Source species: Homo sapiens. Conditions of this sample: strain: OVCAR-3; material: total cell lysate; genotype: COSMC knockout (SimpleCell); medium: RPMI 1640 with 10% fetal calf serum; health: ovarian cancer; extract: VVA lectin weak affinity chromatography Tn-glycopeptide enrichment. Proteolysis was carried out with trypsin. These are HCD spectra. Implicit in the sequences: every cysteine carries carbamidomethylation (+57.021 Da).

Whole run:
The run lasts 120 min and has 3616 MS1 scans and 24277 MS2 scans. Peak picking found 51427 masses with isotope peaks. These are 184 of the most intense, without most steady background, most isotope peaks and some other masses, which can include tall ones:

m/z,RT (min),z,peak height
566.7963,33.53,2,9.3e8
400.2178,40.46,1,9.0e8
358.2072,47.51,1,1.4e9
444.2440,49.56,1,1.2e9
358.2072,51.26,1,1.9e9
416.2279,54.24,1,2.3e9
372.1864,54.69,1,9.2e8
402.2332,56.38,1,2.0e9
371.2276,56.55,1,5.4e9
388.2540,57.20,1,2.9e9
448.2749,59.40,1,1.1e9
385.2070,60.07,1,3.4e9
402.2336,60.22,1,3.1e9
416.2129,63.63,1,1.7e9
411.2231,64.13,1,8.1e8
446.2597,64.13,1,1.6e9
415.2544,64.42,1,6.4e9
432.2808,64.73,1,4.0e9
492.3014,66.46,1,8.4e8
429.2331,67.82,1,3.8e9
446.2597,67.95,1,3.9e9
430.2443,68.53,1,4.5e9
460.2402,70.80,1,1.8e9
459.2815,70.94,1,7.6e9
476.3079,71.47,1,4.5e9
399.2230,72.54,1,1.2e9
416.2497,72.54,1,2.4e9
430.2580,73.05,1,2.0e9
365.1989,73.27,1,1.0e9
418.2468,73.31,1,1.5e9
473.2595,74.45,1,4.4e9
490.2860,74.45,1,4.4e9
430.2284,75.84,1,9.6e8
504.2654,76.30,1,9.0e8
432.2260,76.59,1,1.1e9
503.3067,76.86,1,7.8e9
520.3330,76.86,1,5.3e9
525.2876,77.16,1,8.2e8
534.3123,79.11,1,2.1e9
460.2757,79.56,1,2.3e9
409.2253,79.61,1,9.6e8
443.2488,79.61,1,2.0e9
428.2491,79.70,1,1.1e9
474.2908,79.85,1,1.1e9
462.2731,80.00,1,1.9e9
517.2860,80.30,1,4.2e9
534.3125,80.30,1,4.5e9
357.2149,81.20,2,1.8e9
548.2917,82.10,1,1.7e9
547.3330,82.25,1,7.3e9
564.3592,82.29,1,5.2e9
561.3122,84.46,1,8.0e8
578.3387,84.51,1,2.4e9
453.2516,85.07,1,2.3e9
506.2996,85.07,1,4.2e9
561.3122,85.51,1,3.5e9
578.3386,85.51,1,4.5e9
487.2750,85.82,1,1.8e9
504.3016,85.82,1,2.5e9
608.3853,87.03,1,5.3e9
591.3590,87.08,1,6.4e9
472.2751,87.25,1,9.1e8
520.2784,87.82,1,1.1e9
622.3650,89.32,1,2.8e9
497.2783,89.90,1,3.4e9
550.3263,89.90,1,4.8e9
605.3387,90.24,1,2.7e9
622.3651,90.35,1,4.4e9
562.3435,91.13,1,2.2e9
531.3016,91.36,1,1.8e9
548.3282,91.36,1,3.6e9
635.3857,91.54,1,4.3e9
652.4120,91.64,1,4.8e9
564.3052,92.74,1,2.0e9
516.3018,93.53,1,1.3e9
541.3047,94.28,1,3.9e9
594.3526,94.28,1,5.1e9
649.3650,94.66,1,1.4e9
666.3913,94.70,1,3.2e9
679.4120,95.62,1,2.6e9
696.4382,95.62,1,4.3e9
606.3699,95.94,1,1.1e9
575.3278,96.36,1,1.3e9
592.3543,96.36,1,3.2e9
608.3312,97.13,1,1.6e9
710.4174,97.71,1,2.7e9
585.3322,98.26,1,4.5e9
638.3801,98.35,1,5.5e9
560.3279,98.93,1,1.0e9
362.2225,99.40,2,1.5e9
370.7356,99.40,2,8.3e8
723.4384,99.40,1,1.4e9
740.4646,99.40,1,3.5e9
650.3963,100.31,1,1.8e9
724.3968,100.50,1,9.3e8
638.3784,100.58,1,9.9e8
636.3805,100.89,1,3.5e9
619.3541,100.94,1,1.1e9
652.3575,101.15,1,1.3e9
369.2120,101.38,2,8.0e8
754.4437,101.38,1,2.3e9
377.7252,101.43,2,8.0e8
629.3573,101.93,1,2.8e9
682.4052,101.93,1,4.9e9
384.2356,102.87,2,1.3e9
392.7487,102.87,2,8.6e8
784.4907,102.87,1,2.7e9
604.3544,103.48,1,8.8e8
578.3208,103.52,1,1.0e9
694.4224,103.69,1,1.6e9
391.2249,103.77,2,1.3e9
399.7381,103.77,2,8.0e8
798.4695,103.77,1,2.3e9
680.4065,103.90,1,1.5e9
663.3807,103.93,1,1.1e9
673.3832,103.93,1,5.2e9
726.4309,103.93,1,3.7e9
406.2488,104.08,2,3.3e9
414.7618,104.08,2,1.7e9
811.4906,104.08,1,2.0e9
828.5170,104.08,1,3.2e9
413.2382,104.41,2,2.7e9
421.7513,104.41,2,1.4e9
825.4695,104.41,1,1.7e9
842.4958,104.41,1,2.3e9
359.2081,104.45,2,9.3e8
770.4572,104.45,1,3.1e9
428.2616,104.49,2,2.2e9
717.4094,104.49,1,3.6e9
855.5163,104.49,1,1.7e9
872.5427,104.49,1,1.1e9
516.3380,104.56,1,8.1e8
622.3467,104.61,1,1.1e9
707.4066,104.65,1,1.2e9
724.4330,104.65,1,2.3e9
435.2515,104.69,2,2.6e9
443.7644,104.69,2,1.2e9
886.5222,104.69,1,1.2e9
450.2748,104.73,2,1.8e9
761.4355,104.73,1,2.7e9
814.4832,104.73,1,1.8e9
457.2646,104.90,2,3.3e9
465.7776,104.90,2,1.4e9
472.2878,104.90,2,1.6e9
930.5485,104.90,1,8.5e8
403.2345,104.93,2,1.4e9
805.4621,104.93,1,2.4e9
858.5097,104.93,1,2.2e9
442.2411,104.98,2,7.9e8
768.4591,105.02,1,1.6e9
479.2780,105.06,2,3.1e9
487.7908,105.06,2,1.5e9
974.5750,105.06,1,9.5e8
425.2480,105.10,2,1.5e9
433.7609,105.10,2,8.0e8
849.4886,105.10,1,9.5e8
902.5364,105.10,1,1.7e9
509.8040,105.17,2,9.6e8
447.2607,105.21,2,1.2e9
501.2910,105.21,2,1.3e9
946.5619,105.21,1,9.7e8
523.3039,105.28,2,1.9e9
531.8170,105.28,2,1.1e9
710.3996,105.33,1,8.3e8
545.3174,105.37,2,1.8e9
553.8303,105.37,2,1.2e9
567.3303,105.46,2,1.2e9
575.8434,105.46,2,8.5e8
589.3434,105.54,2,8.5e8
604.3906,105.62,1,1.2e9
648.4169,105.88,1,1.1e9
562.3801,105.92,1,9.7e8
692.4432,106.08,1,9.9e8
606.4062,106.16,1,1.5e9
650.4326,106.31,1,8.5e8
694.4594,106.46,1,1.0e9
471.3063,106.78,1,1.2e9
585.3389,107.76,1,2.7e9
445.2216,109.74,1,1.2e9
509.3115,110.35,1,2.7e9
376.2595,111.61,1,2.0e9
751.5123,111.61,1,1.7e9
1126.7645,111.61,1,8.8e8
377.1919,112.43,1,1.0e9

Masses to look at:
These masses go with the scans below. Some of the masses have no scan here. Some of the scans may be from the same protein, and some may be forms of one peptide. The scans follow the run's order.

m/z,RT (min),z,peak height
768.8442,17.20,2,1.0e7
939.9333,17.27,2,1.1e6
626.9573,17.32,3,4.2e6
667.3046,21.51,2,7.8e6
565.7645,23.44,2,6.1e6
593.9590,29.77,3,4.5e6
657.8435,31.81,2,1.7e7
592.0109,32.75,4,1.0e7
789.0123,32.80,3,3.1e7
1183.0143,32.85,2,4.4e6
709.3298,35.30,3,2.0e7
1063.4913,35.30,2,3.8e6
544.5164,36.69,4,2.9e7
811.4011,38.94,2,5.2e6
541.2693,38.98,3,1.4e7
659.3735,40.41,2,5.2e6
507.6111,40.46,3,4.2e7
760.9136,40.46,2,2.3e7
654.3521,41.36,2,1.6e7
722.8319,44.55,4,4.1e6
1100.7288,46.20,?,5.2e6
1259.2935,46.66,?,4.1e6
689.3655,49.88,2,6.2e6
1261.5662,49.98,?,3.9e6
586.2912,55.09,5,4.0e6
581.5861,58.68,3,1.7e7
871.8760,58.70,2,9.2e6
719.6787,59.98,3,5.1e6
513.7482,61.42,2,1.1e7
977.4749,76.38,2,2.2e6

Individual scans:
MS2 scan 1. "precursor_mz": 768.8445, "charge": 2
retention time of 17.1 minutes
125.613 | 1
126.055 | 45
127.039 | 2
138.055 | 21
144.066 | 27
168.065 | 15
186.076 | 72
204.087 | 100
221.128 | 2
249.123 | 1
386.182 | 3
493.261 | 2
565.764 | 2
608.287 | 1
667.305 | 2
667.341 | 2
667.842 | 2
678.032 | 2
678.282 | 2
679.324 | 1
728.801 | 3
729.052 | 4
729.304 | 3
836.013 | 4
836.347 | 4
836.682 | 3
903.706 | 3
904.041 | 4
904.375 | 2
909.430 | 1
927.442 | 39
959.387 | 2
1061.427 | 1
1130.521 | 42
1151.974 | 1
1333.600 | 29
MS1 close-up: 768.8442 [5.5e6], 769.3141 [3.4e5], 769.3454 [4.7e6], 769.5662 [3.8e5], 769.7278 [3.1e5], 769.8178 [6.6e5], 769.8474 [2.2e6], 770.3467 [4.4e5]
Leading candidate: not identified

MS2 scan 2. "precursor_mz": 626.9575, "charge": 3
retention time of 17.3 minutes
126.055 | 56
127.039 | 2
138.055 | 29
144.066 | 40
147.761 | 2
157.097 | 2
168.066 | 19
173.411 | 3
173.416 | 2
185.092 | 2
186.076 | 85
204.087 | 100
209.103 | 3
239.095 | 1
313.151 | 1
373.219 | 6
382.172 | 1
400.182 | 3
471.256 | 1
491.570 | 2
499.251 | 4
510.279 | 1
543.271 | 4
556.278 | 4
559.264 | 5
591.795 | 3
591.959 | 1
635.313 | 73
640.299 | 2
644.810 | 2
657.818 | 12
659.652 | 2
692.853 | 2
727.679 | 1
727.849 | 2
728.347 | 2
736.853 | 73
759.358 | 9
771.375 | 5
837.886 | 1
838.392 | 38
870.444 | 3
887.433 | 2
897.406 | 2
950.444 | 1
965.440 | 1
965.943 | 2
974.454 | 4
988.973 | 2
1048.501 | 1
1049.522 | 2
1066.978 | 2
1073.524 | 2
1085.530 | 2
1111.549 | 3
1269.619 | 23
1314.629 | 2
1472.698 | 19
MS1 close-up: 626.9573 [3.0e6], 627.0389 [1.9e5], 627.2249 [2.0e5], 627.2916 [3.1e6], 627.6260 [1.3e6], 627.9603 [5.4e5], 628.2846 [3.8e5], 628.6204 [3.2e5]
Leading candidate: SPSQVSSSHPTR + O-linked sugar of composition HexNAc3 (+609.238 Da) (site open), 90%
Protein: Mucin-16 (MUC16, Q8WXI7)
Assigned peaks: 138.055 is oxonium HexNAc fragment; 144.066 is oxonium HexNAc fragment; 157.097 is a2; 168.066 is oxonium HexNAc-2H2O; 185.092 is b2; 186.076 is oxonium HexNAc-H2O; 204.087 is oxonium HexNAc; 313.151 is internal PSQ; 373.219 is y3; 382.172 is b4-H2O; 400.182 is b4; 471.256 is a5; 491.570 is Y1³⁺; 499.251 is b5; 510.279 is y4; 543.271 is y10²⁺; 591.795 is y11²⁺; 635.313 is Y0²⁺; 736.853 is Y1²⁺; 771.375 is y7; 870.444 is y8; 897.406 is b9; 1085.530 is y10; 1269.619 is Y0; 1472.698 is Y1

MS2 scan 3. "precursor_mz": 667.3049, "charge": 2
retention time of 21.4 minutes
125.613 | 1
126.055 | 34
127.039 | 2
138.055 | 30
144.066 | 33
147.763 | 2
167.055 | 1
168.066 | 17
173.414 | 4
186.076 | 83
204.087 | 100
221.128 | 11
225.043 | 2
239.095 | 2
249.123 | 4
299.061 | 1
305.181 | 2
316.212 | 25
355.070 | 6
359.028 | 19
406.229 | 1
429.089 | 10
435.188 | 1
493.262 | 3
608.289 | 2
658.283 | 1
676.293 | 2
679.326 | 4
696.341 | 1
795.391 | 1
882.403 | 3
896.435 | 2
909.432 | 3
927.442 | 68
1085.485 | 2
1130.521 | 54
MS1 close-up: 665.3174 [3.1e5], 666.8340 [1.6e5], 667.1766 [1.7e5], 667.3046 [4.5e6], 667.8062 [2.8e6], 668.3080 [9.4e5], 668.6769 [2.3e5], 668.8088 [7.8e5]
Leading candidate: TFADSTASK plus O-linked sugar of composition HexNAc2 (+406.159 Da), site not determined, 90%
Protein: Mucin-16 (MUC16, Q8WXI7)
Assigned peaks: 138.055 is oxonium HexNAc fragment; 144.066 is oxonium HexNAc fragment; 168.066 is oxonium HexNAc-2H2O; 186.076 is oxonium HexNAc-H2O; 204.087 is oxonium HexNAc; 221.128 is a2; 249.123 is b2; 305.181 is y3; 406.229 is y4; 435.188 is b4; 493.262 is y5; 608.289 is y6; 676.293 is b7-H2O; 679.326 is y7; 927.442 is Y0; 1130.521 is Y1

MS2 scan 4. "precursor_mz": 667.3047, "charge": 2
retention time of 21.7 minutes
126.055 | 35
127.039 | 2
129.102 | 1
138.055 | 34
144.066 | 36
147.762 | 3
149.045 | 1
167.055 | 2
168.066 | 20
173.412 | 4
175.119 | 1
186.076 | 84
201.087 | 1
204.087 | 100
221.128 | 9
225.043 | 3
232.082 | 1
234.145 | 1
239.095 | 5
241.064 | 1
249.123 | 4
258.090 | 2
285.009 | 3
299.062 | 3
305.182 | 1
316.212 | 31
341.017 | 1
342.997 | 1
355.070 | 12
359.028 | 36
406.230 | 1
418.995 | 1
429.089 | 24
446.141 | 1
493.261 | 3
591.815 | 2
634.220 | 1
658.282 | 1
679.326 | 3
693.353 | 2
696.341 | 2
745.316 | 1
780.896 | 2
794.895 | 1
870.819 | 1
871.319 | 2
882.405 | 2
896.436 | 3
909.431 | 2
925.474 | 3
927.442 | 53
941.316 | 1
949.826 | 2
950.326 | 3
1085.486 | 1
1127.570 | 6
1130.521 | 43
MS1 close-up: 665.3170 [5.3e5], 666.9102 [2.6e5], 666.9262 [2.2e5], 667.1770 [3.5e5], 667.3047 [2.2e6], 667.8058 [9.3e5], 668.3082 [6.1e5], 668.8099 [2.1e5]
Leading candidate: TFADSTASK plus O-linked sugar of composition HexNAc2 (+406.159 Da), site not determined, 90%
Protein: Mucin-16 (MUC16, Q8WXI7)
Assigned peaks: 129.102 is y1-H2O; 138.055 is oxonium HexNAc fragment; 144.066 is oxonium HexNAc fragment; 168.066 is oxonium HexNAc-2H2O; 186.076 is oxonium HexNAc-H2O; 204.087 is oxonium HexNAc; 221.128 is a2; 234.145 is y2; 249.123 is b2; 305.182 is y3; 406.230 is y4; 493.261 is y5; 679.326 is y7; 927.442 is Y0; 1130.521 is Y1

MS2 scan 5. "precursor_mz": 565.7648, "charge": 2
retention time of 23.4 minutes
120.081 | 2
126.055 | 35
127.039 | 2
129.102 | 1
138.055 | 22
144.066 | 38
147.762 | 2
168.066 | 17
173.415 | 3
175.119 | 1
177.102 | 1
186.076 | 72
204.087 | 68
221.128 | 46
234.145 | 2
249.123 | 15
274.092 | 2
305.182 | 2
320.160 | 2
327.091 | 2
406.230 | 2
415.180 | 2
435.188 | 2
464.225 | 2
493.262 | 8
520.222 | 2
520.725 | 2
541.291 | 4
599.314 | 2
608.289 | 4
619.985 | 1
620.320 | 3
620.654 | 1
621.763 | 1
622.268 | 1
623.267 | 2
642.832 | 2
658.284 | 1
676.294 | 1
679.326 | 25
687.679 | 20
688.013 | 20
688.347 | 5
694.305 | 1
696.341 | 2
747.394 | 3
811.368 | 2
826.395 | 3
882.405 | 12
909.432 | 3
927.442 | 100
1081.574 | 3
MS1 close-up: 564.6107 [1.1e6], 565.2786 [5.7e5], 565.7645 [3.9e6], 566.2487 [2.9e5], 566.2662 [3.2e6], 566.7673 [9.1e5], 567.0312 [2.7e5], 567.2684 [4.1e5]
Leading candidate: TFADSTASK, carrying O-linked sugar of composition HexNAc1 (+203.079 Da) at an undetermined site, 90%
Protein: Mucin-16 (MUC16, Q8WXI7)
Assigned peaks: 120.081 is immonium F; 129.102 is y1-H2O; 138.055 is oxonium HexNAc fragment; 144.066 is oxonium HexNAc fragment; 168.066 is oxonium HexNAc-2H2O; 186.076 is oxonium HexNAc-H2O; 204.087 is oxonium HexNAc; 221.128 is a2; 234.145 is y2; 249.123 is b2; 305.182 is y3; 320.160 is b3; 406.230 is y4; 435.188 is b4; 464.225 is Y0²⁺; 493.262 is y5; 608.289 is y6; 623.267 is b6; 676.294 is b7-H2O; 679.326 is y7; 694.305 is b7; 826.395 is y8; 927.442 is Y0

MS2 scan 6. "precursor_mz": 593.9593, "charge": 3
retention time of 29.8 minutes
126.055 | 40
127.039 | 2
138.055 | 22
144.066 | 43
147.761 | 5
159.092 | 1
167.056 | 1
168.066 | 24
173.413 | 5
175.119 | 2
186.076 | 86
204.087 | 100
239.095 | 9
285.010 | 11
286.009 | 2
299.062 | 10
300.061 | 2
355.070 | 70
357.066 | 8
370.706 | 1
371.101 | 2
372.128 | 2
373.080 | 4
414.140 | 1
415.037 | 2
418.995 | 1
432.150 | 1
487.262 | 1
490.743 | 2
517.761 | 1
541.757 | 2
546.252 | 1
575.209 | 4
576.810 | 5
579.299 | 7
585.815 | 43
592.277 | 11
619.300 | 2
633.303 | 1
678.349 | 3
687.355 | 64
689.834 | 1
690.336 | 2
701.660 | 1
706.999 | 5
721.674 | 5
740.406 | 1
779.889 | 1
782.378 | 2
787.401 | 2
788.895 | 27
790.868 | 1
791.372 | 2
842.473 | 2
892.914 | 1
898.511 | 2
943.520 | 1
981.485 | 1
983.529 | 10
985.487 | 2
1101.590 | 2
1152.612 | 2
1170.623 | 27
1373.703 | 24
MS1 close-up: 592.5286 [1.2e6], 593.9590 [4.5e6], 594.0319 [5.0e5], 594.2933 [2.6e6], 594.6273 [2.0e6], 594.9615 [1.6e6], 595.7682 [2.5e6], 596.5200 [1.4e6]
Leading candidate: not identified

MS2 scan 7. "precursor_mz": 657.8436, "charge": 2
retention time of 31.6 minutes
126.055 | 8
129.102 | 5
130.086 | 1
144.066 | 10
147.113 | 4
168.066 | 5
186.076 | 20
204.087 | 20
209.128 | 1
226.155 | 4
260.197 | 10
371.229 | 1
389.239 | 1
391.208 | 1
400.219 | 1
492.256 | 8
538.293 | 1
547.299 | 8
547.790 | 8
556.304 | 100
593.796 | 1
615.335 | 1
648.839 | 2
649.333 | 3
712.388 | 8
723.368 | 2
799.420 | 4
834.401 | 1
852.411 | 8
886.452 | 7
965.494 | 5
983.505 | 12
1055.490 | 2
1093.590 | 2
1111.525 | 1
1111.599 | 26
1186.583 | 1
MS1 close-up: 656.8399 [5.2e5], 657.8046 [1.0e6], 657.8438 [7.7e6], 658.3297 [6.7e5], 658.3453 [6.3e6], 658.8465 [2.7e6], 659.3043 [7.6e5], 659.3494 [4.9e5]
Leading candidate: no confident match

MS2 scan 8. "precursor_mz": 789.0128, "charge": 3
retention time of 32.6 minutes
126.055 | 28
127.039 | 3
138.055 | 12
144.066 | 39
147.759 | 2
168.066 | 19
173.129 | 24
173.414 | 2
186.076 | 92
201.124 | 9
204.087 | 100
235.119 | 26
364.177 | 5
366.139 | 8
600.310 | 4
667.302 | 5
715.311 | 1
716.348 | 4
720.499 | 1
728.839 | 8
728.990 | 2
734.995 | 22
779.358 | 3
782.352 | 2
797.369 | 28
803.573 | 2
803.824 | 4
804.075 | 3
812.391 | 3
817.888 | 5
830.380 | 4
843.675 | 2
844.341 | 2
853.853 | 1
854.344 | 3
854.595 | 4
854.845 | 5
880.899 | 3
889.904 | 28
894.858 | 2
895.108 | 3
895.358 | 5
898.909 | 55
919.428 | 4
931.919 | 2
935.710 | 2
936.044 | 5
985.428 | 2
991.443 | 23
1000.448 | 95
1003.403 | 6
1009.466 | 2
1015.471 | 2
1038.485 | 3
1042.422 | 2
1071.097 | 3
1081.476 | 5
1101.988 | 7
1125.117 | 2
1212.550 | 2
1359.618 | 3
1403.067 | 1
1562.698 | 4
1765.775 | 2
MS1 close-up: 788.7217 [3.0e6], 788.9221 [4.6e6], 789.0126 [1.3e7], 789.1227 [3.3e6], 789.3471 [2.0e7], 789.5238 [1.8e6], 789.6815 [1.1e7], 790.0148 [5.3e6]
Leading candidate: HPFSSPEPDSAGHTK with O-linked sugar of composition HexNAc3Hex1 (+771.291 Da); the site is not settled, 90%
Protein: Mucin-16 (MUC16, Q8WXI7)
Assigned peaks: 138.055 is oxonium HexNAc fragment; 144.066 is oxonium HexNAc fragment; 168.066 is oxonium HexNAc-2H2O; 186.076 is oxonium HexNAc-H2O; 204.087 is oxonium HexNAc; 235.119 is b2; 364.177 is b3-H2O; 366.139 is oxonium HexHexNAc; 600.310 is y6; 715.311 is b14-H2O²⁺; 728.839 is y14²⁺; 782.352 is b7; 797.369 is Y0²⁺; 812.391 is y8; 898.909 is Y1²⁺; 1038.485 is y10; 1212.550 is y12; 1359.618 is y13

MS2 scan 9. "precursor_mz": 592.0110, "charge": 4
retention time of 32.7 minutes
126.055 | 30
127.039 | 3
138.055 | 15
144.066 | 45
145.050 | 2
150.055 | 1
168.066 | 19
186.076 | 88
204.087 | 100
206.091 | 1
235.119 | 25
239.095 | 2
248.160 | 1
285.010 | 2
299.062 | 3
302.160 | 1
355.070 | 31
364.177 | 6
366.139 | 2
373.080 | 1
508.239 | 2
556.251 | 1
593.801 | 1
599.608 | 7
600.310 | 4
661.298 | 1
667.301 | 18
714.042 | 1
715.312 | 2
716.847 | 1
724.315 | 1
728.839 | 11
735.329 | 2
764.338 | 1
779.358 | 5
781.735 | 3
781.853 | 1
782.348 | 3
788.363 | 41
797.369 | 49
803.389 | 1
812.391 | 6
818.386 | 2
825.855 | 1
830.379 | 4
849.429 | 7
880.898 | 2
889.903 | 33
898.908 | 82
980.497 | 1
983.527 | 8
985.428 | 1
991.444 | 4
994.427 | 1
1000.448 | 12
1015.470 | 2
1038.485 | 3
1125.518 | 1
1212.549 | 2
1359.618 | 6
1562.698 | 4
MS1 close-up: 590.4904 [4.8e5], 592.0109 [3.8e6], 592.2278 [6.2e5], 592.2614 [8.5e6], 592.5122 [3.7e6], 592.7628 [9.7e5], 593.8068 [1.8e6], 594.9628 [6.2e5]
Leading candidate: HPFSSPEPDSAGHTK plus O-linked sugar of composition HexNAc3Hex1 (+771.291 Da), site not determined, 90%
Protein: Mucin-16 (MUC16, Q8WXI7)
Assigned peaks: 138.055 is oxonium HexNAc fragment; 144.066 is oxonium HexNAc fragment; 168.066 is oxonium HexNAc-2H2O; 186.076 is oxonium HexNAc-H2O; 204.087 is oxonium HexNAc; 235.119 is b2; 248.160 is y2; 364.177 is b3-H2O; 366.139 is oxonium HexHexNAc; 556.251 is b5; 599.608 is Y1³⁺; 600.310 is y6; 715.312 is b14-H2O²⁺; 724.315 is b14²⁺; 728.839 is y14²⁺; 764.338 is b7-H2O; 782.348 is b7; 797.369 is Y0²⁺; 812.391 is y8; 898.908 is Y1²⁺; 994.427 is b9; 1038.485 is y10; 1125.518 is y11; 1212.549 is y12; 1359.618 is y13

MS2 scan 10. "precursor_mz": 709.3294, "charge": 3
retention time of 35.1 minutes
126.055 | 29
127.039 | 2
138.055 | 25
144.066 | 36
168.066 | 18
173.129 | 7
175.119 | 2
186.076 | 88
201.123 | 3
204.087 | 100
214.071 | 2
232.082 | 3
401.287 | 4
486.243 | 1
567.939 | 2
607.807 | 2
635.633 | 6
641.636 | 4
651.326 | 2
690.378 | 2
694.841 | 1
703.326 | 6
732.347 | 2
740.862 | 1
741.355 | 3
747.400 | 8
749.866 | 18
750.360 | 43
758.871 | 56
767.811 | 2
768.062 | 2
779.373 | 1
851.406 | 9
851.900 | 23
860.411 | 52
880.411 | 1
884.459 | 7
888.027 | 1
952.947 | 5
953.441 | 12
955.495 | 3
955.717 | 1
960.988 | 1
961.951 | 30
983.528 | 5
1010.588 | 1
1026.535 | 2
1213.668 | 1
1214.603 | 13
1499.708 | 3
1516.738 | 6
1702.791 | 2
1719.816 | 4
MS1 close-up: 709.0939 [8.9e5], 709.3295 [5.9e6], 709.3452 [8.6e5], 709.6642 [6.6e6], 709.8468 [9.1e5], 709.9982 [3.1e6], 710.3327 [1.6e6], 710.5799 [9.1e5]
Leading candidate: QSSSTAAHGSSDILR + O-linked sugar of composition HexNAc3 (+609.238 Da) (site open), 90%
Protein: Mucin-16 (MUC16, Q8WXI7)
Assigned peaks: 138.055 is oxonium HexNAc fragment; 144.066 is oxonium HexNAc fragment; 168.066 is oxonium HexNAc-2H2O; 175.119 is y1; 186.076 is oxonium HexNAc-H2O; 204.087 is oxonium HexNAc; 401.287 is y3; 607.807 is y12²⁺; 651.326 is y13²⁺; 690.378 is y6; 694.841 is y14²⁺; 747.400 is y7; 758.871 is Y0²⁺; 860.411 is Y1²⁺; 884.459 is y8; 955.495 is y9; 1026.535 is y10; 1214.603 is y12; 1516.738 is Y0; 1719.816 is Y1

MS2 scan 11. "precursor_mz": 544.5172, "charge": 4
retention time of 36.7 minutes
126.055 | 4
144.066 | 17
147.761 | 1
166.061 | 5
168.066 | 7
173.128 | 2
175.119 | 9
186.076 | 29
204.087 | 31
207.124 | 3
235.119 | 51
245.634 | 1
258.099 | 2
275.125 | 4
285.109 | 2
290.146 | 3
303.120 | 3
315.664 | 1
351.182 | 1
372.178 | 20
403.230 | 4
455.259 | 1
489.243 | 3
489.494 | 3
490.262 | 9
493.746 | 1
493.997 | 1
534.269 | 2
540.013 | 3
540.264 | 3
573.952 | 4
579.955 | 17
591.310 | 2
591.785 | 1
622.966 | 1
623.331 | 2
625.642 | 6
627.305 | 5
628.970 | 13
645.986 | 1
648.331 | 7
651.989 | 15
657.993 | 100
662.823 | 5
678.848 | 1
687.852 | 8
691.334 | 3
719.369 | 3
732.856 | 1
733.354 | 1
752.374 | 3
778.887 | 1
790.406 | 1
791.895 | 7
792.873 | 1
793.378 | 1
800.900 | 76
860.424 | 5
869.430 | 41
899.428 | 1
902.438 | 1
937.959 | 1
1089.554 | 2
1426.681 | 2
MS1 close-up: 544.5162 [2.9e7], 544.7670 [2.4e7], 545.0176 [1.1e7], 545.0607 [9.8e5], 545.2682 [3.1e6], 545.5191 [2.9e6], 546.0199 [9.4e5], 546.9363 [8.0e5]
Leading candidate: AKT[HexNAc]TGMGAIYGMAQTTVDR, 20% or AKTT[HexNAc]GMGAIYGMAQTTVDR, 15%
Same sequence; the site is what is uncertain.
Protein: Sphingosine-1-phosphate lyase 1 (SGPL1, O95470), if the peptide is right
Assigned peaks (top candidate): 175.119 is y1; 245.634 is y4²⁺; 290.146 is y2; 351.182 is y6-H2O²⁺; 490.262 is y4; 540.013 is prec-H2O⁴⁺; 540.264 is prec-NH3⁴⁺; 591.310 is y5; 719.369 is y6; 790.406 is y7; 792.873 is b14²⁺; 793.378 is b6

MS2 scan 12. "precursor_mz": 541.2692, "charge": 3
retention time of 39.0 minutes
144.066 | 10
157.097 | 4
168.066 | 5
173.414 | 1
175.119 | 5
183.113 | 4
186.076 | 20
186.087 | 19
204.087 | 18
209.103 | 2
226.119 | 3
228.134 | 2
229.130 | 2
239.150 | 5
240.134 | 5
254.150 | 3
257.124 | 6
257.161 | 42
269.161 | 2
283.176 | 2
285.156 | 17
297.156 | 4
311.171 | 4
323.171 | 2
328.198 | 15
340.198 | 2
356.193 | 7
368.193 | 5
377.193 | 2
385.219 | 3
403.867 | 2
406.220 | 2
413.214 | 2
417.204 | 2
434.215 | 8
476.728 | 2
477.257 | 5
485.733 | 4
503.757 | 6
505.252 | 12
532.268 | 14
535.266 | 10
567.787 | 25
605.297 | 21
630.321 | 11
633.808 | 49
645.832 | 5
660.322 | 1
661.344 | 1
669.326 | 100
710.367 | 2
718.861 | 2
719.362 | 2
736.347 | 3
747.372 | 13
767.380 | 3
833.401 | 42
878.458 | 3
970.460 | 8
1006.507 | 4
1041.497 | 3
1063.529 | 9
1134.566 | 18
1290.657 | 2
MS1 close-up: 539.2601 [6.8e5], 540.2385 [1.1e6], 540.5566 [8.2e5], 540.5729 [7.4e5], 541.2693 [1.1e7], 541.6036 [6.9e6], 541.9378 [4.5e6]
Leading candidate: GAGVAGPAAHPGVS[HexNAc]DR, 85%
Protein: Glucoside xylosyltransferase 1 (GXYLT1, Q4G148)
Assigned peaks: 157.097 is internal GV; 175.119 is y1; 186.087 is b3; 209.103 is internal AH; 226.119 is internal AGP; 228.134 is internal AGV; 240.134 is internal PAA; 254.150 is internal PGV; 257.161 is a4; 285.156 is b4; 297.156 is internal AGPA; 328.198 is a5; 356.193 is b5; 377.193 is internal PAAH; 385.219 is a6; 413.214 is b6; 417.204 is y6²⁺; 476.728 is y7-H2O²⁺; 485.733 is y7²⁺; 535.266 is prec-H2O³⁺; 605.297 is y10²⁺; 633.808 is y11²⁺; 660.322 is y12-H2O²⁺; 669.326 is y12²⁺; 718.861 is y13²⁺; 719.362 is y13²⁺+i; 736.347 is y5; 747.372 is y14²⁺; 833.401 is y6; 970.460 is y7; 1041.497 is y8

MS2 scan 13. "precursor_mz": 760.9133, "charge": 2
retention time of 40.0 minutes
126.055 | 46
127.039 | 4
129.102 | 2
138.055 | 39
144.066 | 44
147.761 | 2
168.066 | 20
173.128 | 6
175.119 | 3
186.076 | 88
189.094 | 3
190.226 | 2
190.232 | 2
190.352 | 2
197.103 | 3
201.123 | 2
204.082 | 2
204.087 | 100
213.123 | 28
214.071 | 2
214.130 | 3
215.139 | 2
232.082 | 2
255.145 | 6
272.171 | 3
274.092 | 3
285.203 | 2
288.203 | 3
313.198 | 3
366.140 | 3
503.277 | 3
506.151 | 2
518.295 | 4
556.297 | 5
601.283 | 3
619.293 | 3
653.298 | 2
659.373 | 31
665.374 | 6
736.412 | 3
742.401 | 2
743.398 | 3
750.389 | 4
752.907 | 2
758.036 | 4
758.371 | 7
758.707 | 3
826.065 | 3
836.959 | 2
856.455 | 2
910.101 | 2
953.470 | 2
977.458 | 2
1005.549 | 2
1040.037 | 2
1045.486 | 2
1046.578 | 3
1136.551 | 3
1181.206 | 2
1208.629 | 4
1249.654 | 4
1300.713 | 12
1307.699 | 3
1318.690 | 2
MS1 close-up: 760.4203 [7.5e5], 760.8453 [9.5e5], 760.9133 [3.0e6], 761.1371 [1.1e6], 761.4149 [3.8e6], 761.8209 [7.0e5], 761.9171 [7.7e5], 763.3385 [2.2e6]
Leading candidate: GRVPT[HexNAc]AAPPAQPR, 40%
Protein: Alpha-1,3-mannosyl-glycoprotein 2-beta-N-acetylglucosaminyltransferase (MGAT1, P26572), if the peptide is right
Assigned peaks: 175.119 is y1; 197.103 is b2-NH3; 214.130 is b2; 255.145 is y2-NH3; 272.171 is y2; 285.203 is a3; 313.198 is b3; 556.297 is y9²⁺; 665.374 is y6; 736.412 is y7; 856.455 is b7; 1208.629 is y10; 1249.654 is b11; 1307.699 is y11

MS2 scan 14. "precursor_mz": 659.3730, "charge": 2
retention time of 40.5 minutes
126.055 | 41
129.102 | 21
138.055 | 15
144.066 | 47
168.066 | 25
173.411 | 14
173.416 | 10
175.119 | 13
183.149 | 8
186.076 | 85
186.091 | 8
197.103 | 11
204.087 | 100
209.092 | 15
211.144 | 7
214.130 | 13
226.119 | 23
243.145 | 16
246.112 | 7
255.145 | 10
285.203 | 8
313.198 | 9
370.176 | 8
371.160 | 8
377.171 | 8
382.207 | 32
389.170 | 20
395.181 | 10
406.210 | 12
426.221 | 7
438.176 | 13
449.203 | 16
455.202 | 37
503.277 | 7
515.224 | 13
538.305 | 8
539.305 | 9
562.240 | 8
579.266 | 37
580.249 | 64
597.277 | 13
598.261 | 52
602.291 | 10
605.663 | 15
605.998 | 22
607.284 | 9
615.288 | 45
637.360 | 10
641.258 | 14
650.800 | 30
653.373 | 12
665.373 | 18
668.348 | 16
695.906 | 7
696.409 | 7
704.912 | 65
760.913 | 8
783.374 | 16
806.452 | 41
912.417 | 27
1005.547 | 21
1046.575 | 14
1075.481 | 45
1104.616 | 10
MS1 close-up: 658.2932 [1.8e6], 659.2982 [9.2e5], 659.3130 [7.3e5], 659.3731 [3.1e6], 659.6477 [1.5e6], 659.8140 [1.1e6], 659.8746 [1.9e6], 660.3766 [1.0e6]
Leading candidate: GRVPTAAPPAQPR, 90%
Protein: Alpha-1,3-mannosyl-glycoprotein 2-beta-N-acetylglucosaminyltransferase (MGAT1, P26572)
Assigned peaks: 175.119 is y1; 197.103 is b2-NH3; 214.130 is b2; 255.145 is y2-NH3; 285.203 is a3; 313.198 is b3; 503.277 is y10²⁺; 653.373 is b7; 665.373 is y6; 1005.547 is y10; 1046.575 is b11; 1104.616 is y11

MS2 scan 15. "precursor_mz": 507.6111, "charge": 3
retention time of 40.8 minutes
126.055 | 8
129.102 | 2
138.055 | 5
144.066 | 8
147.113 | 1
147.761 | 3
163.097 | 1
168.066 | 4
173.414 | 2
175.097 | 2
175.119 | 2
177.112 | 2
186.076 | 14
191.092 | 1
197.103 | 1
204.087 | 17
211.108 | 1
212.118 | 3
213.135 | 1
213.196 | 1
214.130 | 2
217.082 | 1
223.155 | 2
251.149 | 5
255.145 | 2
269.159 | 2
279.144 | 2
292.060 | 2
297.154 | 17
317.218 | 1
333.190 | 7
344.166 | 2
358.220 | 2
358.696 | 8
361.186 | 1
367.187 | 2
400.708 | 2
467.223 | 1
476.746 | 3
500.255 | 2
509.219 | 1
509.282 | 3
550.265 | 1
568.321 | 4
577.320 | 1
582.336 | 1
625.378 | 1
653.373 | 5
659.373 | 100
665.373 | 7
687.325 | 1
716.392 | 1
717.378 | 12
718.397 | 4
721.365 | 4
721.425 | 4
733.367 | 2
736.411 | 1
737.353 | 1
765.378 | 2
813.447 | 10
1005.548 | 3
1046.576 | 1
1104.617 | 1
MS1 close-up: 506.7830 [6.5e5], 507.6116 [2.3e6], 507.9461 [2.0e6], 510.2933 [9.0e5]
Leading candidate: GRVPT[Glycan:O-HexNAc1]AAPPAQPR, 90%
Protein: Alpha-1,3-mannosyl-glycoprotein 2-beta-N-acetylglucosaminyltransferase (MGAT1, P26572)
Assigned peaks: 138.055 is oxonium HexNAc fragment; 144.066 is oxonium HexNAc fragment; 168.066 is oxonium HexNAc-2H2O; 175.119 is y1; 186.076 is oxonium HexNAc-H2O; 197.103 is b2-NH3; 204.087 is oxonium HexNAc; 214.130 is b2; 255.145 is y2-NH3; 297.154 is internal PAQ; 333.190 is y6²⁺; 568.321 is y5; 582.336 is b6; 625.378 is a7; 653.373 is b7; 659.373 is Y0²⁺; 665.373 is y6; 736.411 is y7; 1005.548 is y10; 1046.576 is b11; 1104.617 is y11

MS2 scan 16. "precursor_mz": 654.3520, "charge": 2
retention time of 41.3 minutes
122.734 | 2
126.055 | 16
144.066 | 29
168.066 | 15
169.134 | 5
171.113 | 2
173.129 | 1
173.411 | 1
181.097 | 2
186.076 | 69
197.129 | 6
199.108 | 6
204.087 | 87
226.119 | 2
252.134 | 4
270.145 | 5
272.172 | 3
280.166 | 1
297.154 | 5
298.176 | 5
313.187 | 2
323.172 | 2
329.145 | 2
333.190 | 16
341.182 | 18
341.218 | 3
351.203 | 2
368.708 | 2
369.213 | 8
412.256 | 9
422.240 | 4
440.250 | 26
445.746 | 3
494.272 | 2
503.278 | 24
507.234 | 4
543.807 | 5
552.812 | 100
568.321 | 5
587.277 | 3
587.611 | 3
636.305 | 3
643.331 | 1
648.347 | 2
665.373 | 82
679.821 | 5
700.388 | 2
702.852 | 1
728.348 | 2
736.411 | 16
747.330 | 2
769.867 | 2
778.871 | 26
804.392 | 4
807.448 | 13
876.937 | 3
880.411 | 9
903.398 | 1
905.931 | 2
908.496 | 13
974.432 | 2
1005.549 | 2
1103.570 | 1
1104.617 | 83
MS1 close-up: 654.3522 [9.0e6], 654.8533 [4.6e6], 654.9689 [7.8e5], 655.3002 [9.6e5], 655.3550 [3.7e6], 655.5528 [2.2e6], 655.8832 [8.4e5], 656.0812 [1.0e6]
Leading candidate: none found

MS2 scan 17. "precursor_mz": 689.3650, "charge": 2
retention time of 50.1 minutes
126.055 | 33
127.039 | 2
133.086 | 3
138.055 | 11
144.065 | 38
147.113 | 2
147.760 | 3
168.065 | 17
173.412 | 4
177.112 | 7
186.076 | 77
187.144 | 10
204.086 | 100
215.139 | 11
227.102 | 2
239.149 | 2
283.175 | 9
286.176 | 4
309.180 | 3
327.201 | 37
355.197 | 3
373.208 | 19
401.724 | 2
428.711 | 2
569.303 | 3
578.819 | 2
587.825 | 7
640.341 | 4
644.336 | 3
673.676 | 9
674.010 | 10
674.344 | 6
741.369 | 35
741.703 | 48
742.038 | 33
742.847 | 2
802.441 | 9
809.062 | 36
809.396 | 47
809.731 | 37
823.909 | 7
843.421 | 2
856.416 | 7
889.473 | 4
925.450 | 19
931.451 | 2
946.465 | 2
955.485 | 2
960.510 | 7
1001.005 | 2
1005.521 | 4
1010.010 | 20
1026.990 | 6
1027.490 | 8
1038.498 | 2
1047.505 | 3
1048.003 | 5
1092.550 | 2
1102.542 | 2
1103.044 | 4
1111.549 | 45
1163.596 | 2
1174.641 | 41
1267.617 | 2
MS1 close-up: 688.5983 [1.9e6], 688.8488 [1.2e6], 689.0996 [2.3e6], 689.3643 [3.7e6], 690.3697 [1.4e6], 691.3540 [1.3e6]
Leading candidate: no confident match

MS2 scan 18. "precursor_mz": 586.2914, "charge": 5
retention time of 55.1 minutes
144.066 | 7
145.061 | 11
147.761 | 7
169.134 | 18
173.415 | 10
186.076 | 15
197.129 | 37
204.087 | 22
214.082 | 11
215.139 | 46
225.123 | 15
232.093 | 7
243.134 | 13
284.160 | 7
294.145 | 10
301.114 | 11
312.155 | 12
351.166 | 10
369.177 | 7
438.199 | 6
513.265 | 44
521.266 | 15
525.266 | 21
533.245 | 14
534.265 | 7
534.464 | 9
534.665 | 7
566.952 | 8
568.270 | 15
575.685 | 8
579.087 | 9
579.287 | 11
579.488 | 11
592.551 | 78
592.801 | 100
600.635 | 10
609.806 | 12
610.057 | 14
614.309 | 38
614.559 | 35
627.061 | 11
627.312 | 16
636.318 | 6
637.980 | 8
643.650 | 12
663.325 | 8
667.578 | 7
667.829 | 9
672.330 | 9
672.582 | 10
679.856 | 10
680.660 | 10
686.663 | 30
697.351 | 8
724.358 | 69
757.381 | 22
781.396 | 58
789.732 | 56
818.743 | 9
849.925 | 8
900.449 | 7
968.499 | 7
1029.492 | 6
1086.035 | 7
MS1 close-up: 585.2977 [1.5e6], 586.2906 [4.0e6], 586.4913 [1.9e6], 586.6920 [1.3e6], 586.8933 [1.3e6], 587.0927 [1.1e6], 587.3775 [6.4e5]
Leading candidate: ELSGSSPVLEETHPAHQQGAS[HexNAc]RPGPR, 30%
Protein: Lysosomal alpha-glucosidase (GAA, P10253), if the peptide is right
Assigned peaks: 214.082 is internal SGS-H2O; 215.139 is a2; 225.123 is b2-H2O; 232.093 is internal SGS; 243.134 is b2; 284.160 is internal SPV; 312.155 is b3-H2O; 369.177 is b4-H2O; 521.266 is y13³⁺; 566.952 is y14³⁺; 643.650 is y16³⁺; 686.663 is y17³⁺; 697.351 is y11²⁺; 724.358 is y18³⁺; 781.396 is y13²⁺; 789.732 is y20³⁺; 818.743 is y21³⁺; 849.925 is y14²⁺; 1029.492 is y17²⁺; 1086.035 is y18²⁺

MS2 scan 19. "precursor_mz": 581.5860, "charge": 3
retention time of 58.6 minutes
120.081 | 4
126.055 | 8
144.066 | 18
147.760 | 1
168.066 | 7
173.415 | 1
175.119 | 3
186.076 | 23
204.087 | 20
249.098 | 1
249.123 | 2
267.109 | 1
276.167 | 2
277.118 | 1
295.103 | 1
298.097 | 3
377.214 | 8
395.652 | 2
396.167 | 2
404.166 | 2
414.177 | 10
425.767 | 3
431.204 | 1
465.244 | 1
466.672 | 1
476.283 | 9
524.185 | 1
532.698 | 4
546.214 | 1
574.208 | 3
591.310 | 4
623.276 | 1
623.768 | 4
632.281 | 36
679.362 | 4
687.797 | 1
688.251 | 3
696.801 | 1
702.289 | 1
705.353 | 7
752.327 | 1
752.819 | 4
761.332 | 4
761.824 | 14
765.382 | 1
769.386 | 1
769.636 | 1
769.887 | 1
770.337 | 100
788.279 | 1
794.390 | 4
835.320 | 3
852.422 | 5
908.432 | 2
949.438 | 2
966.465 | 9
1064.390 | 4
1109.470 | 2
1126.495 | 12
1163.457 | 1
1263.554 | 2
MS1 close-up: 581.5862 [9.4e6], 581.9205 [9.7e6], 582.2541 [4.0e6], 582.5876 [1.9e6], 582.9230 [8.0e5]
Leading candidate: not identified

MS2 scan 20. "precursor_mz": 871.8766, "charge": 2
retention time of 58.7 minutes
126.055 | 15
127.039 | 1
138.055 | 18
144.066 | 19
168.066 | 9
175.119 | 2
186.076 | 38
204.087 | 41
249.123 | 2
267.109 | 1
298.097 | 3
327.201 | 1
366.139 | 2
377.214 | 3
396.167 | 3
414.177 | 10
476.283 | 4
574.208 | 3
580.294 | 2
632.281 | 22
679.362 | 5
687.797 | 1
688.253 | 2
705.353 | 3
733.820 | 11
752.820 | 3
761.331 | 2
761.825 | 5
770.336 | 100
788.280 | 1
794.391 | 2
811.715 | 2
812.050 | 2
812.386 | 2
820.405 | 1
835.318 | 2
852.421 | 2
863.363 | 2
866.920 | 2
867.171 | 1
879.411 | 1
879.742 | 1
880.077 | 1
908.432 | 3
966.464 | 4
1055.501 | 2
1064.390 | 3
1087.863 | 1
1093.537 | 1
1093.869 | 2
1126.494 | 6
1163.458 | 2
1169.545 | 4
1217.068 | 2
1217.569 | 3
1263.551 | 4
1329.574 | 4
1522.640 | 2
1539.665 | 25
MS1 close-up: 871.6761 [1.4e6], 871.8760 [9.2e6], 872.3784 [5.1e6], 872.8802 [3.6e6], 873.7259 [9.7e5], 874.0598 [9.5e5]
Leading candidate: FEHCNFNDVTT[HexNAc]R, 20% or FEHCNFNDVT[HexNAc]TR, 20%
Same sequence; the site is what is uncertain.
Protein: CD59 glycoprotein (CD59, P13987), if the peptide is right
Assigned peaks (top candidate): 175.119 is y1; 249.123 is a2; 396.167 is b3-H2O; 414.177 is b3; 574.208 is b4; 580.294 is y3; 679.362 is y4; 688.253 is b5; 733.820 is y10²⁺; 794.391 is y5; 835.318 is b6; 863.363 is prec-NH3²⁺; 908.432 is y6; 1055.501 is y7; 1064.390 is b8; 1163.458 is b9; 1169.545 is y8; 1329.574 is y9

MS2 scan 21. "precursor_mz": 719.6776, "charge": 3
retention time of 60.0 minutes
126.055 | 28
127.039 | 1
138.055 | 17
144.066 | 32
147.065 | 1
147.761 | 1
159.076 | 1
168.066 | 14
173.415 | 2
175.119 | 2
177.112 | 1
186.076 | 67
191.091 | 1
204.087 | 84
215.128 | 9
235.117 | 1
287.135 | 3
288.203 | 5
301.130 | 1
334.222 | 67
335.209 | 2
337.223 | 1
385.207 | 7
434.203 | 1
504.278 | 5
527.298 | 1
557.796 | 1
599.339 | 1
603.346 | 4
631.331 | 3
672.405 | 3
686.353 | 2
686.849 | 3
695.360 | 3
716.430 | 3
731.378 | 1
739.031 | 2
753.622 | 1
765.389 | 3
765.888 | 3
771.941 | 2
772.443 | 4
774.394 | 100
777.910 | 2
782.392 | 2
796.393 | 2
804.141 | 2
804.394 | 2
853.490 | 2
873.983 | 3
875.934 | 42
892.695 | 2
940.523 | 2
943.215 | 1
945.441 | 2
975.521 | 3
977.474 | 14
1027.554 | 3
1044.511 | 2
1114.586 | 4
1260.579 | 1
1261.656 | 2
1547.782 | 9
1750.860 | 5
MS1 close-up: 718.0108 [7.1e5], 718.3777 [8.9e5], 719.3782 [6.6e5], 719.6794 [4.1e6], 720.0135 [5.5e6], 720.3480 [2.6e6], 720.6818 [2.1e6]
Leading candidate: SAQFSSSHLVSELR with O-linked sugar of composition HexNAc3 (+609.238 Da) (unlocalised), 90%
Protein: Mucin-16 (MUC16, Q8WXI7)
Assigned peaks: 138.055 is oxonium HexNAc fragment; 144.066 is oxonium HexNAc fragment; 159.076 is b2; 168.066 is oxonium HexNAc-2H2O; 175.119 is y1; 186.076 is oxonium HexNAc-H2O; 204.087 is oxonium HexNAc; 287.135 is b3; 288.203 is y2; 434.203 is b4; 504.278 is y4; 557.796 is y10²⁺; 603.346 is y5; 631.331 is y11²⁺; 686.353 is y12-H2O²⁺; 686.849 is y12-NH3²⁺; 695.360 is y12²⁺; 716.430 is y6; 774.394 is Y0²⁺; 853.490 is y7; 875.934 is Y1²⁺; 940.523 is y8; 945.441 is b9; 1027.554 is y9; 1044.511 is b10; 1114.586 is y10; 1260.579 is b12; 1261.656 is y11; 1547.782 is Y0; 1750.860 is Y1

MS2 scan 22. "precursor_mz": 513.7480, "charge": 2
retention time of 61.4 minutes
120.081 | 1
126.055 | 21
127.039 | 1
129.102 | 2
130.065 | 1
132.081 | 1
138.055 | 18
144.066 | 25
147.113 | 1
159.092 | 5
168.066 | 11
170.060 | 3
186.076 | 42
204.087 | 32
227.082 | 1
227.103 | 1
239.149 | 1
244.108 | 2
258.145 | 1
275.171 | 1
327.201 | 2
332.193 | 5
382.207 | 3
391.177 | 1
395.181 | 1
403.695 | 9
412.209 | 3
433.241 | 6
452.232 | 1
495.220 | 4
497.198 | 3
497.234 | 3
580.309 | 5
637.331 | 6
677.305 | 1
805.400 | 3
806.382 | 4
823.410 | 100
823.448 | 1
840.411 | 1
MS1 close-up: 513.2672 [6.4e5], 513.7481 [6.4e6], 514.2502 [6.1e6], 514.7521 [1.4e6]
Leading candidate: WGFT[Glycan:O-HexNAc1]GQK, 90%
Protein: UDP-glucose:glycoprotein glucosyltransferase 1 (UGGT1, Q9NYU2)
Assigned peaks: 120.081 is immonium F; 129.102 is y1-H2O; 138.055 is oxonium HexNAc fragment; 144.066 is oxonium HexNAc fragment; 147.113 is y1; 159.092 is immonium W; 168.066 is oxonium HexNAc-2H2O; 186.076 is oxonium HexNAc-H2O; 204.087 is oxonium HexNAc; 244.108 is b2; 258.145 is y2-NH3; 275.171 is y2; 332.193 is y3; 391.177 is b3; 412.209 is Y0²⁺; 433.241 is y4; 580.309 is y5; 637.331 is y6; 677.305 is b6; 823.410 is Y0

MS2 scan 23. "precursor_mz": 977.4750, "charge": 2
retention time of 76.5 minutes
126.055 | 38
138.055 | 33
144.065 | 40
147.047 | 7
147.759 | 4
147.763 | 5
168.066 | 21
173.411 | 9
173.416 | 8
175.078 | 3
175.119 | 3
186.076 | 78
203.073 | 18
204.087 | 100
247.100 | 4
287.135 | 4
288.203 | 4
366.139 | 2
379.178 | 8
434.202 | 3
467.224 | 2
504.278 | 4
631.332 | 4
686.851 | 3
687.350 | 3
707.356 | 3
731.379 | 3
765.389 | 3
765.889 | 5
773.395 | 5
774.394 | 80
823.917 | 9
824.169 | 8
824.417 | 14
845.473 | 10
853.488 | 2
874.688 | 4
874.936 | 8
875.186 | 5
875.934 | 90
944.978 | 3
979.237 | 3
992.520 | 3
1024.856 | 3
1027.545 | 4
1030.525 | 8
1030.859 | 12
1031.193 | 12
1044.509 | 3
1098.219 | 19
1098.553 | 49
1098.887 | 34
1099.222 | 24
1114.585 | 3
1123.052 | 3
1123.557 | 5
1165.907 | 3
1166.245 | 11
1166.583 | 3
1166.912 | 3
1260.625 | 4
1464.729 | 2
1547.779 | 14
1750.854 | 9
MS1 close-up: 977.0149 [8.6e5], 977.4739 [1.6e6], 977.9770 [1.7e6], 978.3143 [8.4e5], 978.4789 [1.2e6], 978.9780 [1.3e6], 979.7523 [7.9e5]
Leading candidate: no peptide assigned

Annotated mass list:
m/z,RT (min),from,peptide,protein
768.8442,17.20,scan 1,unknown,-
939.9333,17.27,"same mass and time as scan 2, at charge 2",SPSQVSSSHPTR + O-linked sugar of composition HexNAc3 (+609.238 Da) (site open),MUC16
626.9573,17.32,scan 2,SPSQVSSSHPTR with O-linked sugar of composition HexNAc3 (+609.238 Da); the site is not settled,MUC16
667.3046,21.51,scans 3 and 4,"TFADSTASK, carrying O-linked sugar of composition HexNAc2 (+406.159 Da) at an undetermined site",MUC16
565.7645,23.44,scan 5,TFADSTASK with O-linked sugar of composition HexNAc1 (+203.079 Da) (unlocalised),MUC16
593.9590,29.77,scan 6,unknown,-
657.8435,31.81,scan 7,unknown,-
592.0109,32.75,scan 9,HPFSSPEPDSAGHTK + O-linked sugar of composition HexNAc3Hex1 (+771.291 Da) (site open),MUC16
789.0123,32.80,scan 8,"HPFSSPEPDSAGHTK plus O-linked sugar of composition HexNAc3Hex1 (+771.291 Da), site not determined",MUC16
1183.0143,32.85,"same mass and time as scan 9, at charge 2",HPFSSPEPDSAGHTK with O-linked sugar of composition HexNAc3Hex1 (+771.291 Da); the site is not settled,MUC16
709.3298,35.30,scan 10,QSSSTAAHGSSDILR with O-linked sugar of composition HexNAc3 (+609.238 Da); the site is not settled,MUC16
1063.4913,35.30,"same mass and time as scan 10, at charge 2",QSSSTAAHGSSDILR + O-linked sugar of composition HexNAc3 (+609.238 Da) (site open),MUC16
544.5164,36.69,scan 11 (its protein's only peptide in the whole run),AKT[HexNAc]TGMGAIYGMAQTTVDR (only a guess),"SGPL1, if the peptide is right (rests on one peptide)"
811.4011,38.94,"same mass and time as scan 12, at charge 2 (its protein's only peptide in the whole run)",GAGVAGPAAHPGVS[HexNAc]DR,GXYLT1 (rests on one peptide)
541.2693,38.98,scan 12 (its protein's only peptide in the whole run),GAGVAGPAAHPGVS[HexNAc]DR,GXYLT1 (rests on one peptide)
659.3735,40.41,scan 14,GRVPTAAPPAQPR,MGAT1
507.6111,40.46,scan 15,GRVPT[Glycan:O-HexNAc1]AAPPAQPR,MGAT1
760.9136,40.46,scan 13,GRVPT[HexNAc]AAPPAQPR (only a guess),"MGAT1, if the peptide is right"
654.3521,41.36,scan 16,unknown,-
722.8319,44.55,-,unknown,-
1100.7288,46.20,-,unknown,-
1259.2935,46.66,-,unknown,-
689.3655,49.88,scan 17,unknown,-
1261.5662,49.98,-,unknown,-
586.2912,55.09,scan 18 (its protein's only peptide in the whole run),ELSGSSPVLEETHPAHQQGAS[HexNAc]RPGPR (only a guess),"GAA, if the peptide is right (rests on one peptide)"
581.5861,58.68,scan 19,unknown,-
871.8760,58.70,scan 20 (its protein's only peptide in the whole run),FEHCNFNDVTT[HexNAc]R (only a guess),"CD59, if the peptide is right (rests on one peptide)"
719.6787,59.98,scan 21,SAQFSSSHLVSELR with O-linked sugar of composition HexNAc3 (+609.238 Da) (unlocalised),MUC16
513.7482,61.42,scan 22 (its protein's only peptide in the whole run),WGFT[Glycan:O-HexNAc1]GQK,UGGT1 (rests on one peptide)
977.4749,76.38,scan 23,unknown,-

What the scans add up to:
- Scans 2, 3, 4, 5, 8, 9, 10 and 21: 5 peptides of Mucin-16 (MUC16, Q8WXI7). These scans cover residues 195-203, 470-481, 493-507, 705-719 and 908-921 of its 14507 residues.